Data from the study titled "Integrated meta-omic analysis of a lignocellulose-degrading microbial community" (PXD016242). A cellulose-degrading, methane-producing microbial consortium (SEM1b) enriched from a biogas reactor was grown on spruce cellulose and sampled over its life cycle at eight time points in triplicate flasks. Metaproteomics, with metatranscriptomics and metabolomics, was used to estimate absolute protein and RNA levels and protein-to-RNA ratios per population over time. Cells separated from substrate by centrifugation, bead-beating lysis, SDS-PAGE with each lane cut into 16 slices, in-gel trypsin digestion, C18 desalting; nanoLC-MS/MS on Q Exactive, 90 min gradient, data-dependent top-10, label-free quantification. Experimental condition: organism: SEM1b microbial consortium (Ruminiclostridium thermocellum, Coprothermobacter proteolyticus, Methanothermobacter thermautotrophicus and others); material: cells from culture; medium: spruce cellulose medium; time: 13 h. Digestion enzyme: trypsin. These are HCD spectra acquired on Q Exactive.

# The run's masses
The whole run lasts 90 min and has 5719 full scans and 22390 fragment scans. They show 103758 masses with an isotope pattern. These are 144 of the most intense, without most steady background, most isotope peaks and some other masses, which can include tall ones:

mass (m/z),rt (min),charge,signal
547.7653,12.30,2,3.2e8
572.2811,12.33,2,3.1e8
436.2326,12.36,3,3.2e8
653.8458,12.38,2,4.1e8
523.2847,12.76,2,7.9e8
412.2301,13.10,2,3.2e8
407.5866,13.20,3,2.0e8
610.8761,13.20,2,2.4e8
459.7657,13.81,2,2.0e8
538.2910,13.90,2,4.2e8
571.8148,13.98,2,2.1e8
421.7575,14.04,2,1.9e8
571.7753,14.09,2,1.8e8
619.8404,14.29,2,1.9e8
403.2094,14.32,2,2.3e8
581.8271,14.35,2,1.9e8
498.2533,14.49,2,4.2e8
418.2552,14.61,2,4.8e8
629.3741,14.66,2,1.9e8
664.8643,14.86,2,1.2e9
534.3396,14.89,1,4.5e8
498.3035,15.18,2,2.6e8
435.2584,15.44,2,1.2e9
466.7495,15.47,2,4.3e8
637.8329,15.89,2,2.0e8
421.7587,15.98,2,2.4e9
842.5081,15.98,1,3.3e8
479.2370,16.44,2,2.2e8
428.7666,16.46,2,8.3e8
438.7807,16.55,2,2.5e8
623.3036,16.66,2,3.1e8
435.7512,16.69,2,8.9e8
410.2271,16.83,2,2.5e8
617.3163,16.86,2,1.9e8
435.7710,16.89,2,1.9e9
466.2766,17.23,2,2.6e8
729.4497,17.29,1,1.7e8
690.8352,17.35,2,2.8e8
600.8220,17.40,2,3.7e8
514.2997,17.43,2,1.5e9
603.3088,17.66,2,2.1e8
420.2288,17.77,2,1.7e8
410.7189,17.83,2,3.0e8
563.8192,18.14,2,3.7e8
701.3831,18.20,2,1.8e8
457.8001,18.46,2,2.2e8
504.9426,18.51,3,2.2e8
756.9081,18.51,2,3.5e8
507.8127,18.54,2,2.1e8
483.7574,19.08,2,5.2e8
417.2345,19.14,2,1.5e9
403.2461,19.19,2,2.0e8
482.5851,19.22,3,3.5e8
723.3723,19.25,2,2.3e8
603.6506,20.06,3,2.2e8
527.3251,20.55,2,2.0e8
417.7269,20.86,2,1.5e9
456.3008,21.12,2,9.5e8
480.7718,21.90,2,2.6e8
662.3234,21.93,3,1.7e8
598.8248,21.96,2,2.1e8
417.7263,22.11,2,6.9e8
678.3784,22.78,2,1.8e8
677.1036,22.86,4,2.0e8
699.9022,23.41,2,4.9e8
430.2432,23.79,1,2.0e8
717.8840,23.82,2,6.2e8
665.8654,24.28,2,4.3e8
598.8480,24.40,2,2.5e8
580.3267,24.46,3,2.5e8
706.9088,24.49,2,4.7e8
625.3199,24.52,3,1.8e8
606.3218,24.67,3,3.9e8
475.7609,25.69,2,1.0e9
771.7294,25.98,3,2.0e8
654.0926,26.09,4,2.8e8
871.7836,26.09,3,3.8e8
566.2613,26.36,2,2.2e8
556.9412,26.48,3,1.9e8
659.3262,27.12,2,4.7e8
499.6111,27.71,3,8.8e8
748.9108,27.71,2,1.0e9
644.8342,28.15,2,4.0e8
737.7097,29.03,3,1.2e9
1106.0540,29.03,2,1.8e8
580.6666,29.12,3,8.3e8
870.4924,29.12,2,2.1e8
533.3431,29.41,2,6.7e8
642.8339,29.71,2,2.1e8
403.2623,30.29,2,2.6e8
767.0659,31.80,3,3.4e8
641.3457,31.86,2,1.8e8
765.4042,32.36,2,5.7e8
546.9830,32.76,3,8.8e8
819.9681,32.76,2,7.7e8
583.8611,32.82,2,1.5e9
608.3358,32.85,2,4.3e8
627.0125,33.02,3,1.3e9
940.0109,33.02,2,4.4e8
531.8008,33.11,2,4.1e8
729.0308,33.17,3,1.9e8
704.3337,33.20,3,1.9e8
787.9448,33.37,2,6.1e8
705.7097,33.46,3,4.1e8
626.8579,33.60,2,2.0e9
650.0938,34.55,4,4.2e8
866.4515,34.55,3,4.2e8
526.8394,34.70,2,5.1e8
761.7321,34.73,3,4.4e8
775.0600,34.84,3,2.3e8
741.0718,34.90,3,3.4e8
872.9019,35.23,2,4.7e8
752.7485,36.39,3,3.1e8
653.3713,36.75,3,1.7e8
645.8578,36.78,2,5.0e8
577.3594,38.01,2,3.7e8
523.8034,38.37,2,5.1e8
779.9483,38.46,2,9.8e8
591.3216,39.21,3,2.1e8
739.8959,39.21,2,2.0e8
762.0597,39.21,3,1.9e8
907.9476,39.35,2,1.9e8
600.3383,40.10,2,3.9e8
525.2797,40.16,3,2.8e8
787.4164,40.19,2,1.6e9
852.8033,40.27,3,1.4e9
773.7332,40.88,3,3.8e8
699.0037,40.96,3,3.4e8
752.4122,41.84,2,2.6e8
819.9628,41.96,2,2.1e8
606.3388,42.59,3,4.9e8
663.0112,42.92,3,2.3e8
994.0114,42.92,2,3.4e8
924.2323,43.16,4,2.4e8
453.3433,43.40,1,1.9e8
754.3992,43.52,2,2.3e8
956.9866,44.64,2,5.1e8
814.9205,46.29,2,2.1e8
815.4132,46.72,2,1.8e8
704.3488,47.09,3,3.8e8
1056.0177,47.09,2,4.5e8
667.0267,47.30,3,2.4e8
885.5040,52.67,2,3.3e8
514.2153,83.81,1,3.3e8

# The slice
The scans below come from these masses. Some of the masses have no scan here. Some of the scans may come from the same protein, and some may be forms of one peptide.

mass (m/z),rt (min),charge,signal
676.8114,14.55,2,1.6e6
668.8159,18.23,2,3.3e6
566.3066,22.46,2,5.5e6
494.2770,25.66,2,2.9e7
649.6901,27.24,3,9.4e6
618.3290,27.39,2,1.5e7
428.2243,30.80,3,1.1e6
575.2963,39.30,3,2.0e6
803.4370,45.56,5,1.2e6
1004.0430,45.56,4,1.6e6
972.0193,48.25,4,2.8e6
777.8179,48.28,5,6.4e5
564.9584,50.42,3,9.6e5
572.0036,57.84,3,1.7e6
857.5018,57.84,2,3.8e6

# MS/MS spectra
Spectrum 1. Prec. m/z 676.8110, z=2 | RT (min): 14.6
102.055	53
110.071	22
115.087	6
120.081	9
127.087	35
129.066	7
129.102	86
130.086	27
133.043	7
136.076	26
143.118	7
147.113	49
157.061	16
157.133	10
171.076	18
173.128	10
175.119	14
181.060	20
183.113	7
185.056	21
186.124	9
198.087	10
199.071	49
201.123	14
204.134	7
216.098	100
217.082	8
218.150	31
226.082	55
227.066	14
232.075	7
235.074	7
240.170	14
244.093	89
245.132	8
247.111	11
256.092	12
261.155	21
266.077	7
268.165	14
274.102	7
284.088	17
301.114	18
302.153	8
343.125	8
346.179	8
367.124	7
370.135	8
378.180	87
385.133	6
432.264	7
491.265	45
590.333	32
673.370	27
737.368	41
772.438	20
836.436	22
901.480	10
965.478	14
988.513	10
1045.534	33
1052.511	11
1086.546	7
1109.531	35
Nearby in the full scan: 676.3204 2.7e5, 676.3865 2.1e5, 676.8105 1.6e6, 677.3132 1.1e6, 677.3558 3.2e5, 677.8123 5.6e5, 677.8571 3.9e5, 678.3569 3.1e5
Suggested sequence: NEGSEVM(ox)VIC(cam)AK [99%]
Peak assignments:
immonium E: 102.055
y1-H2O: 129.102
y1-NH3: 130.086
immonium C(cam): 133.043
y1: 147.113
int. SE-H2O: 199.071
y2-NH3: 201.123
a2: 216.098
int. SE: 217.082
y2: 218.150
b2-H2O: 226.082
b2-NH3: 227.066
int. C(cam)A: 232.075
b2: 244.093
int. VM(ox): 247.111
int. EGS-H2O: 256.092
int. EGS: 274.102
b3-NH3: 284.088
b3: 301.114
int. VM(ox)V: 346.179
b4-H2O: 370.135
y3: 378.180
y4: 491.265
y5: 590.333
y6-CH4SO: 673.370
y6: 737.368
y7-CH4SO: 772.438
y7: 836.436
y8-CH4SO: 901.480
y8: 965.478
y9-CH4SO: 988.513
y10-CH4SO: 1045.534
y9: 1052.511
y10: 1109.531

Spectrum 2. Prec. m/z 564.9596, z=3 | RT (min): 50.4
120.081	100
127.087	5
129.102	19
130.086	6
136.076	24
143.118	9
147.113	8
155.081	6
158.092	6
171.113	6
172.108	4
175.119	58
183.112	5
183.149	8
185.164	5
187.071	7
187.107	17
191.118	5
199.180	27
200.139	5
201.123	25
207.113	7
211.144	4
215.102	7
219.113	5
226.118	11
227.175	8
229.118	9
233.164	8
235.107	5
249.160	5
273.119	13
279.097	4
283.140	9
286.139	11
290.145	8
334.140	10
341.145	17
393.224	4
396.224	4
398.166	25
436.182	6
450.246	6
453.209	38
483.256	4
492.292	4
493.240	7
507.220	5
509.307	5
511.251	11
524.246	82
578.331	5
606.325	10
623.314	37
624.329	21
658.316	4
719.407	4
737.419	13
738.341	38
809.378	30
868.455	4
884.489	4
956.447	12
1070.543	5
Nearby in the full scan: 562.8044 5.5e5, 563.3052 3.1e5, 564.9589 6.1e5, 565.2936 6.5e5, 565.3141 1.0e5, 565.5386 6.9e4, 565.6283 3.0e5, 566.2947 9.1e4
Suggested sequence: none found

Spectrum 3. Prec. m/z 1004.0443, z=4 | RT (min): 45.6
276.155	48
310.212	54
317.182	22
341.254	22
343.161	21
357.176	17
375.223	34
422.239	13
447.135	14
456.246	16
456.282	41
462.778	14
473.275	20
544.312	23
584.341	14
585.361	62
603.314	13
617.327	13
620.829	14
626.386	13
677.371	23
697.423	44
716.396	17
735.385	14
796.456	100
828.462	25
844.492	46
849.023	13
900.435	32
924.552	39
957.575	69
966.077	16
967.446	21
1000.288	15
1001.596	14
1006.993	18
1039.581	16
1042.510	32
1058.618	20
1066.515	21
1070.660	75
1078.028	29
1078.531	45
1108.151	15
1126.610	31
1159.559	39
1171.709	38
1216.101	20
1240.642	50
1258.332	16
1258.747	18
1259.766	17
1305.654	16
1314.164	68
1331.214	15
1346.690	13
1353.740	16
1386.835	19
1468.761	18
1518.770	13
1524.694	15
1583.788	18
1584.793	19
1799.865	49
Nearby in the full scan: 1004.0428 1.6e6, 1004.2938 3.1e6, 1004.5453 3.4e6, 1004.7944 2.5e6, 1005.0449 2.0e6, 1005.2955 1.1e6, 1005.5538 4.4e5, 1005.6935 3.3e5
Suggested sequence: KIVDQLFLLTSKPVLYAANVSEDDINSDKPNPLVEK [99%]
Peak assignments:
y2: 276.155
int. PVL: 310.212
int. TSK: 317.182
b3: 341.254
int. VDQ: 343.161
int. DQL: 357.176
y3: 375.223
int. PNPL: 422.239
int. SEDD: 447.135
int. IVDQ: 456.246
b4: 456.282
y8^2+: 462.778
int. PVLY: 473.275
int. PVLYA: 544.312
b5: 584.341
y5: 585.361
y11^2+: 620.829
y12^2+: 677.371
b6: 697.423
y7: 796.456
b7: 844.492
y16^2+: 900.435
y8: 924.552
b8: 957.575
y18^2+: 1006.993
y9: 1039.581
y19^2+: 1042.510
b9: 1070.660
y20^2+: 1078.028
y20^2+ isotope: 1078.531
y10: 1126.610
y21^2+: 1159.559
b10: 1171.709
y22^2+: 1216.101
y11: 1240.642
b11: 1258.747
y24-NH3^2+: 1305.654
y24^2+: 1314.164
y12: 1353.740
b12: 1386.835
y13: 1468.761
y14: 1583.788
y14 isotope: 1584.793
y16: 1799.865

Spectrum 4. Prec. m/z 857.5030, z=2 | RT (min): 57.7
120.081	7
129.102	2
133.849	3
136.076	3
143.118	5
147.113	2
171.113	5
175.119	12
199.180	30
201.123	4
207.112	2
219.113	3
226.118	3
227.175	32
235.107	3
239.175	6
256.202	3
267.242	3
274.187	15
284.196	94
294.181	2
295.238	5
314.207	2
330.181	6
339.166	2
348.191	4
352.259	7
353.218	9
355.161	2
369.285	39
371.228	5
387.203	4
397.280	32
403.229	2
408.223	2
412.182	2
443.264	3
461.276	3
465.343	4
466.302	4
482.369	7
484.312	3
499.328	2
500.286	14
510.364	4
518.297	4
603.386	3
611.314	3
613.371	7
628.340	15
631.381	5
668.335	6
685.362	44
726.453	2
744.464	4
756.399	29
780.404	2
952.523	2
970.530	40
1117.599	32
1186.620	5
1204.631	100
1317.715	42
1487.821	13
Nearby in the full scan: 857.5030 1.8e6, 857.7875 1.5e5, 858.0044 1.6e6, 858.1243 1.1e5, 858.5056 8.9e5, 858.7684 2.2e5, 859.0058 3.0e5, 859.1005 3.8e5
Suggested sequence: LLGLISFLTAGPQEVR [99%]
Peak assignments:
immonium F: 120.081
int. LG-CO: 143.118
int. LG: 171.113
y1: 175.119
a2: 199.180
int. IS: 201.123
int. SF-CO: 207.112
int. PQ: 226.118
b2: 227.175
int. SF: 235.107
a3: 256.202
y2: 274.187
b3: 284.196
int. LIS: 314.207
int. ISF-H2O: 330.181
int. ISF: 348.191
int. PQE: 355.161
a4: 369.285
int. GLIS: 371.228
b4: 397.280
y3: 403.229
int. GPQE: 412.182
int. LISF: 461.276
a5: 482.369
b5: 510.364
y5-NH3: 611.314
y5: 628.340
y6-NH3: 668.335
y6: 685.362
b7-H2O: 726.453
b7: 744.464
y7: 756.399
y9-H2O: 952.523
y9: 970.530
y10: 1117.599
y11-H2O: 1186.620
y11: 1204.631
y12: 1317.715
y14: 1487.821

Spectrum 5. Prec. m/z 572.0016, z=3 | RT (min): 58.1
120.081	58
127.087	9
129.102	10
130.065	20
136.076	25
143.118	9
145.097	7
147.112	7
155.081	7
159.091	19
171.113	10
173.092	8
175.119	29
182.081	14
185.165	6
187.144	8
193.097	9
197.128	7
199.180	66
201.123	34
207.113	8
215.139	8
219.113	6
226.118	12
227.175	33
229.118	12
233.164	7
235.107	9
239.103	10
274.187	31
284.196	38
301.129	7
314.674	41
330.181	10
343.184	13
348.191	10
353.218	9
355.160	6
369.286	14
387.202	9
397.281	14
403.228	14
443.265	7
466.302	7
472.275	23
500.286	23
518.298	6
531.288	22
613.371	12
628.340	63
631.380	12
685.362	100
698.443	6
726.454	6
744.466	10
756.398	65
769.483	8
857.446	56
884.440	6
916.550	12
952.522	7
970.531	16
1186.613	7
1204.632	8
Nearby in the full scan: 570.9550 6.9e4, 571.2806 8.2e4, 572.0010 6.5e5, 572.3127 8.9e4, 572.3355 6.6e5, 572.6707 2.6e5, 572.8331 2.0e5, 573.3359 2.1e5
Same neutral mass as scan 4, in a different charge state and at about the same time. Shared peaks include scan 4's y1, y2, y3, y5, y6, y7, y9 and y11.
Suggested sequence: LLGLISFLTAGPQEVR [99%]
Peak assignments:
immonium F: 120.081
int. GP-CO: 127.087
int. LG-CO: 143.118
int. TA-CO: 145.097
int. GP: 155.081
int. LG: 171.113
int. TA: 173.092
y1: 175.119
int. LT-CO: 187.144
int. LT-H2O: 197.128
a2: 199.180
int. IS: 201.123
int. SF-CO: 207.113
int. LT: 215.139
int. PQ: 226.118
b2: 227.175
int. EV: 229.118
int. SF: 235.107
y2: 274.187
b3: 284.196
y5^2+: 314.674
int. ISF-H2O: 330.181
y6^2+: 343.184
int. ISF: 348.191
int. PQE: 355.160
a4: 369.286
b4: 397.281
y3: 403.228
y4: 531.288
y5: 628.340
y6: 685.362
b7-H2O: 726.454
b7: 744.466
y7: 756.398
y8: 857.446
y9-H2O: 952.522
y9: 970.531
y11-H2O: 1186.613
y11: 1204.632

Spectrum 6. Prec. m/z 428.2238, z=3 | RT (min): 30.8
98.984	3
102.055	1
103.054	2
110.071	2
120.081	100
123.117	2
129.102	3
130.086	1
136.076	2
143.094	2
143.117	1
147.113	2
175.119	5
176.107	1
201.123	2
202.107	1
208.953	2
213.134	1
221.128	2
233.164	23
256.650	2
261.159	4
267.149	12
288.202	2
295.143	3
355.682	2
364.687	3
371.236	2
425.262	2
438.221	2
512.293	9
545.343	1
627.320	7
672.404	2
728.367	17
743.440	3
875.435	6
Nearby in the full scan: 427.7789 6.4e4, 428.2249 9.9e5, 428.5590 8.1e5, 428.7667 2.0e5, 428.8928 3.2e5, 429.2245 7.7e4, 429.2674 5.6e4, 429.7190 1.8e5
Suggested sequence: FLFFTDSHIR [99%]
Peak assignments:
immonium H: 110.071
immonium F: 120.081
y1: 175.119
y3^2+: 213.134
a2: 233.164
y4^2+: 256.650
b2: 261.159
int. FF-CO: 267.149
y2: 288.202
int. FF: 295.143
y6-H2O^2+: 355.682
y6^2+: 364.687
y3: 425.262
y7^2+: 438.221
y4: 512.293
y5: 627.320
y6: 728.367
y7: 875.435

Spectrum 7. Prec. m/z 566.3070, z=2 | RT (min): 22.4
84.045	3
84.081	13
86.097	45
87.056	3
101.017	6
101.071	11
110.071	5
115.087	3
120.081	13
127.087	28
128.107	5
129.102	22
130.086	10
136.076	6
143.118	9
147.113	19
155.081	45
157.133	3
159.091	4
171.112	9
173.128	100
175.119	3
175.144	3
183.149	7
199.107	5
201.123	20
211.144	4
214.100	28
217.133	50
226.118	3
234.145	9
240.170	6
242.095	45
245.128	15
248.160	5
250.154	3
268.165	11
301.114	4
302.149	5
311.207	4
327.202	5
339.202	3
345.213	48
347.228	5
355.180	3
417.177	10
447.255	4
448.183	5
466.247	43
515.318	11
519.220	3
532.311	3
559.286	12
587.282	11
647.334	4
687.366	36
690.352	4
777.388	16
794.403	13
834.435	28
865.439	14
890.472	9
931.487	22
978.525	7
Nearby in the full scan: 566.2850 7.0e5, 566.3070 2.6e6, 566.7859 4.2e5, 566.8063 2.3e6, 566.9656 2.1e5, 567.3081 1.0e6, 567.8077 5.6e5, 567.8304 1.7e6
Suggested sequence: TVPFGDGLPTK [99%]
Peak assignments:
immonium K-NH3: 84.081
immonium L/I: 86.097
immonium F: 120.081
y1-H2O: 129.102
y1-NH3: 130.086
int. GL-CO: 143.118
y1: 147.113
int. GL: 171.112
a2: 173.128
int. LP-CO: 183.149
int. PT: 199.107
b2: 201.123
int. LP: 211.144
int. PF-CO: 217.133
int. PF: 245.128
y2: 248.160
int. GLP: 268.165
int. PFG: 302.149
y3-H2O: 327.202
y3: 345.213
int. PFGD: 417.177
y9^2+: 466.247
y5: 515.318
int. PFGDGL: 587.282
y7: 687.366
y8: 834.435
y9: 931.487

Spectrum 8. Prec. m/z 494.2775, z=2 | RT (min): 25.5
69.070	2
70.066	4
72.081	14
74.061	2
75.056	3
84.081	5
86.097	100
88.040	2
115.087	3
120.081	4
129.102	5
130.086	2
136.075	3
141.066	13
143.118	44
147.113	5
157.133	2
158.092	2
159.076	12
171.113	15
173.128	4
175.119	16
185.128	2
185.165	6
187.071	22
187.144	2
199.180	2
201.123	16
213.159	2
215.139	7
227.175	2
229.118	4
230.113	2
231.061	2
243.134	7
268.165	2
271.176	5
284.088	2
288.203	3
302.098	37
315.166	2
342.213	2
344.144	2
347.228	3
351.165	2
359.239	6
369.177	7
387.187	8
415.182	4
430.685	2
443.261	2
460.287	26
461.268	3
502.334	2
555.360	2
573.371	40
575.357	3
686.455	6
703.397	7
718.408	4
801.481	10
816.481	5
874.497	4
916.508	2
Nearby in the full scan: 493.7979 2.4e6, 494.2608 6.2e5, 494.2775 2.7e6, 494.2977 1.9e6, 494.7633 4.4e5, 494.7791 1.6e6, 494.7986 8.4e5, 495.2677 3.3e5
Suggested sequence: ADDILTAIR [99%]
Peak assignments:
immonium T: 74.061
immonium L/I: 86.097
immonium D: 88.040
int. AI-CO: 157.133
y1-NH3: 158.092
a2: 159.076
y1: 175.119
int. AI: 185.128
b2: 187.071
int. LT-CO: 187.144
int. IL-CO: 199.180
int. DI-CO: 201.123
int. LT: 215.139
int. IL: 227.175
int. DI: 229.118
int. DD: 231.061
y2-NH3: 271.176
b3-H2O: 284.088
y2: 288.203
b3: 302.098
y3-NH3: 342.213
int. DDI: 344.144
y3: 359.239
a4: 387.187
b4: 415.182
y4-NH3: 443.261
y4: 460.287
y5-H2O: 555.360
y5: 573.371
y6: 686.455
y7: 801.481
y8: 916.508

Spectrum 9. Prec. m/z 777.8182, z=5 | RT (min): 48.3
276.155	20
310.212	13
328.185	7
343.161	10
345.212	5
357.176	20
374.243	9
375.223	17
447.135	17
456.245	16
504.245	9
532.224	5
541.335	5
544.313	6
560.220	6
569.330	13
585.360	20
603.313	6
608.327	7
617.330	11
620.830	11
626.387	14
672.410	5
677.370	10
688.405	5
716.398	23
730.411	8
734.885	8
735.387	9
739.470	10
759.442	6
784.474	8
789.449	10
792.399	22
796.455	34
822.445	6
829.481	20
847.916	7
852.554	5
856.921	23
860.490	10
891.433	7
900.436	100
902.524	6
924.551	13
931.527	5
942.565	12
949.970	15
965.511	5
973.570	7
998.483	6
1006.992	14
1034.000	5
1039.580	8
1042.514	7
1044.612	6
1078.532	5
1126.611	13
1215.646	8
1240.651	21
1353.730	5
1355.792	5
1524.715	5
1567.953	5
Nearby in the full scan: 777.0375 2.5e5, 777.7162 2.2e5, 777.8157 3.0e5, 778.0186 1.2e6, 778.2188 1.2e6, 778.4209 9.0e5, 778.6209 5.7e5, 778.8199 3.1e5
Against scan 3, the neutral mass is about 128.09 Da lighter. Shared peaks include scan 3's y10, y11, y11^2+, y12, y12^2+, y16^2+, y18^2+ and y19^2+. Shifted by that mass: scan 3's b4 to 328.185 (b3 here), b5 to 456.245 (b4 here), b6 to 569.330 (b5 here), b7 to 716.398 (b6 here), b8 to 829.481 (b7 here).
Suggested sequence: IVDQLFLLTSKPVLYAANVSEDDINSDKPNPLVEK [99%]
Peak assignments:
y2: 276.155
int. PVL: 310.212
b3: 328.185
int. VDQ: 343.161
int. DQL: 357.176
int. LFL: 374.243
y3: 375.223
int. SEDD: 447.135
b4: 456.245
int. DQLF: 504.245
a5: 541.335
int. PVLYA: 544.313
b5: 569.330
y5: 585.360
y11^2+: 620.830
y12^2+: 677.370
a6: 688.405
b6: 716.398
y13^2+: 734.885
y33^5+: 735.387
b14^2+: 784.474
y14^2+: 792.399
y7: 796.455
b7: 829.481
y15-H2O^2+: 847.916
y15^2+: 856.921
y16-H2O^2+: 891.433
y16^2+: 900.436
y8: 924.551
b8: 942.565
y17^2+: 949.970
y18-NH3^2+: 998.483
y18^2+: 1006.992
y19-NH3^2+: 1034.000
y9: 1039.580
y19^2+: 1042.514
y10: 1126.611
y11: 1240.651
y12: 1353.730
b12: 1355.792
b14: 1567.953

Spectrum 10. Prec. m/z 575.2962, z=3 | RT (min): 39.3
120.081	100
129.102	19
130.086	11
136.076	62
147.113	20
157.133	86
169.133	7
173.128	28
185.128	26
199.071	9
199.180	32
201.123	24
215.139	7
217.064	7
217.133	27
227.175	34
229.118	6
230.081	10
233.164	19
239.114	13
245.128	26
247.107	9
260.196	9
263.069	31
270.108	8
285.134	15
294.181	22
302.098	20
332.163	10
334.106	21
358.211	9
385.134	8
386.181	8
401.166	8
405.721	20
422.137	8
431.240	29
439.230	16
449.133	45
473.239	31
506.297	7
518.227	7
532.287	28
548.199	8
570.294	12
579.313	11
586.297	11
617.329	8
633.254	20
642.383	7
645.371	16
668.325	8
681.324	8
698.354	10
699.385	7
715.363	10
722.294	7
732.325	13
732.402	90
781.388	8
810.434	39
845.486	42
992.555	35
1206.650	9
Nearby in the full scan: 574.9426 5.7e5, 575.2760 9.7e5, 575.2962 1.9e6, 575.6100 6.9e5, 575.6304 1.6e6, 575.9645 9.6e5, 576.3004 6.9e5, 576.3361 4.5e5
Suggested sequence: AIM(ox)DADVFISLTHFK [99%]
Peak assignments:
immonium F: 120.081
y1-H2O: 129.102
y1-NH3: 130.086
y1: 147.113
a2: 157.133
int. IS-CO: 173.128
b2: 185.128
int. IS: 201.123
int. LT: 215.139
int. TH: 239.114
int. M(ox)D: 263.069
int. HF: 285.134
y2: 294.181
int. DAD: 302.098
b3: 332.163
int. M(ox)DA: 334.106
int. THF: 386.181
int. DADV: 401.166
y3: 431.240
int. SLTH: 439.230
int. M(ox)DAD: 449.133
b5: 518.227
y4: 532.287
b6: 633.254
y5: 645.371
b7-CH4SO: 668.325
b7: 732.325
y6: 732.402
y7: 845.486
y8: 992.555
y10: 1206.650

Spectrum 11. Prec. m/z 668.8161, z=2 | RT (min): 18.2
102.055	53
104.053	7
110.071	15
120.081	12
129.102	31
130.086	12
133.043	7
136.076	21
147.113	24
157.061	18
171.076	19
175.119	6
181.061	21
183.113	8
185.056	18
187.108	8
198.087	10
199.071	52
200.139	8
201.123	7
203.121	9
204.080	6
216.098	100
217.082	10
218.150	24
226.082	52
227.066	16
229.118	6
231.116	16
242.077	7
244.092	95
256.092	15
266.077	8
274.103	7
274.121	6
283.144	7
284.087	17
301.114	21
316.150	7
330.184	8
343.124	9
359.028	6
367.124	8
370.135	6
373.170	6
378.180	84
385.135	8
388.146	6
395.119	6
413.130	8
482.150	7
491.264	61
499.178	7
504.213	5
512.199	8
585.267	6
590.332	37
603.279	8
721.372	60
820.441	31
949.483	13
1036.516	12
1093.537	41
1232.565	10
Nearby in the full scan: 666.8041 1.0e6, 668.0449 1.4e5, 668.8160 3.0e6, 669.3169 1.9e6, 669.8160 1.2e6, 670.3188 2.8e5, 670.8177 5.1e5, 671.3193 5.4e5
Against scan 1, the neutral mass is about 15.99 Da lighter. Shared peaks include scan 1's b2, b3, y1, y2, y3, y4 and y5. Shifted by that mass: that scan's y6 to 721.372, y7 to 820.441, y8 to 949.483, y9 to 1036.516, y10 to 1093.537.
Suggested sequence: NEGSEVMVIC(cam)AK [99%]
Peak assignments:
immonium E: 102.055
immonium M: 104.053
y1-H2O: 129.102
y1-NH3: 130.086
immonium C(cam): 133.043
y1: 147.113
int. SE-H2O: 199.071
y2-H2O: 200.139
y2-NH3: 201.123
int. VM-CO: 203.121
a2: 216.098
int. SE: 217.082
y2: 218.150
b2-H2O: 226.082
b2-NH3: 227.066
int. EV: 229.118
int. VM: 231.116
b2: 244.092
int. EGS-H2O: 256.092
int. EGS: 274.103
int. IC(cam): 274.121
b3-NH3: 284.087
b3: 301.114
int. SEV: 316.150
int. VMV: 330.184
b4-H2O: 370.135
int. GSEV: 373.170
y3: 378.180
b4: 388.146
y4: 491.264
b5-H2O: 499.178
y5: 590.332
y11-NH3^2+: 603.279
y6: 721.372
y7: 820.441
y8: 949.483
y9: 1036.516
y10: 1093.537

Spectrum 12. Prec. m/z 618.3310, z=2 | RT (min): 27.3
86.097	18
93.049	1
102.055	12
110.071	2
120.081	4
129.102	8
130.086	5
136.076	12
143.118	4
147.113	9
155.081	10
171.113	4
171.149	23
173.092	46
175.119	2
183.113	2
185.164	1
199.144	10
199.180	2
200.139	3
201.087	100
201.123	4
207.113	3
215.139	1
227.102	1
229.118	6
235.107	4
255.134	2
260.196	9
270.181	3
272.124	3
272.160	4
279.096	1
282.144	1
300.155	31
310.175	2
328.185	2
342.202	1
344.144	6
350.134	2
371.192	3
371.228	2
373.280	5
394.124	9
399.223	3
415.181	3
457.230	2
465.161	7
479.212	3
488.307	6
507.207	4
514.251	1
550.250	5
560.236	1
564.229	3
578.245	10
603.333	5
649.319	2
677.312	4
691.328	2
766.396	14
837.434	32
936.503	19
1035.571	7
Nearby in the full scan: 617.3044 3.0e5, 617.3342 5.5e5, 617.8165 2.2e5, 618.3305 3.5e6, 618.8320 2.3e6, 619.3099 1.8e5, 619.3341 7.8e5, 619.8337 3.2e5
Suggested sequence: AEVVAYDDLIK [99%]
Peak assignments:
immonium L/I: 86.097
immonium E: 102.055
y1-H2O: 129.102
y1-NH3: 130.086
immonium Y: 136.076
int. VA-CO: 143.118
y1: 147.113
int. VA: 171.113
int. VV-CO: 171.149
a2: 173.092
int. VV: 199.144
b2: 201.087
int. EV-CO: 201.123
int. AY-CO: 207.113
int. EV: 229.118
int. AY: 235.107
y2: 260.196
int. VVA: 270.181
a3: 272.160
int. YD: 279.096
b3-H2O: 282.144
b3: 300.155
int. EVV-H2O: 310.175
int. EVV: 328.185
int. DLI: 342.202
int. DDL: 344.144
int. AYD: 350.134
a4: 371.228
y3: 373.280
int. YDD: 394.124
b4: 399.223
int. DDLI: 457.230
int. AYDD: 465.161
y4: 488.307
int. YDDL: 507.207
y5: 603.333
y6: 766.396
y7: 837.434
y8: 936.503
y9: 1035.571

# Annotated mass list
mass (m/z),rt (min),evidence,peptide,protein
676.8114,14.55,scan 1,NEGSEVM(ox)VIC(cam)AK,ychF
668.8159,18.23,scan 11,NEGSEVMVIC(cam)AK,ychF
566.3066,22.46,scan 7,TVPFGDGLPTK,Ferredoxin (A3DFP4)
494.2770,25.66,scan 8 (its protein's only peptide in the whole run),ADDILTAIR,Amidohydrolase (A3DGB9) (rests on one peptide)
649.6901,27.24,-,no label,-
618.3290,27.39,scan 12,AEVVAYDDLIK,ychF
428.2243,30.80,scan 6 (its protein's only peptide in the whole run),FLFFTDSHIR,Metallophosphoesterase (A3DE00) (rests on one peptide)
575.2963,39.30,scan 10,AIM(ox)DADVFISLTHFK,Ferredoxin (A3DFP4)
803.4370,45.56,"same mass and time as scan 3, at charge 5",KIVDQLFLLTSKPVLYAANVSEDDINSDKPNPLVEK,ychF
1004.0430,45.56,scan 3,KIVDQLFLLTSKPVLYAANVSEDDINSDKPNPLVEK,ychF
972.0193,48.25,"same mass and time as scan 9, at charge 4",IVDQLFLLTSKPVLYAANVSEDDINSDKPNPLVEK,ychF
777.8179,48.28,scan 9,IVDQLFLLTSKPVLYAANVSEDDINSDKPNPLVEK,ychF
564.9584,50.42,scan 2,no label,-
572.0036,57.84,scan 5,LLGLISFLTAGPQEVR,ychF
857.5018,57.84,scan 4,LLGLISFLTAGPQEVR,ychF

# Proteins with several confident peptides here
- Scans 1, 3, 4, 5, 9, 11 and 12: 5 peptides of Ribosome-binding ATPase YchF (ychF, A3DDT2, Acetivibrio thermocellus). These scans cover residues 187-222, 229-240, 277-292 and 320-330 of its 364 residues.
- Scans 7 and 10: 2 peptides of Ferredoxin (Cthe_1546, A3DFP4, Acetivibrio thermocellus). These scans cover residues 13-23 and 144-158 of its 377 residues.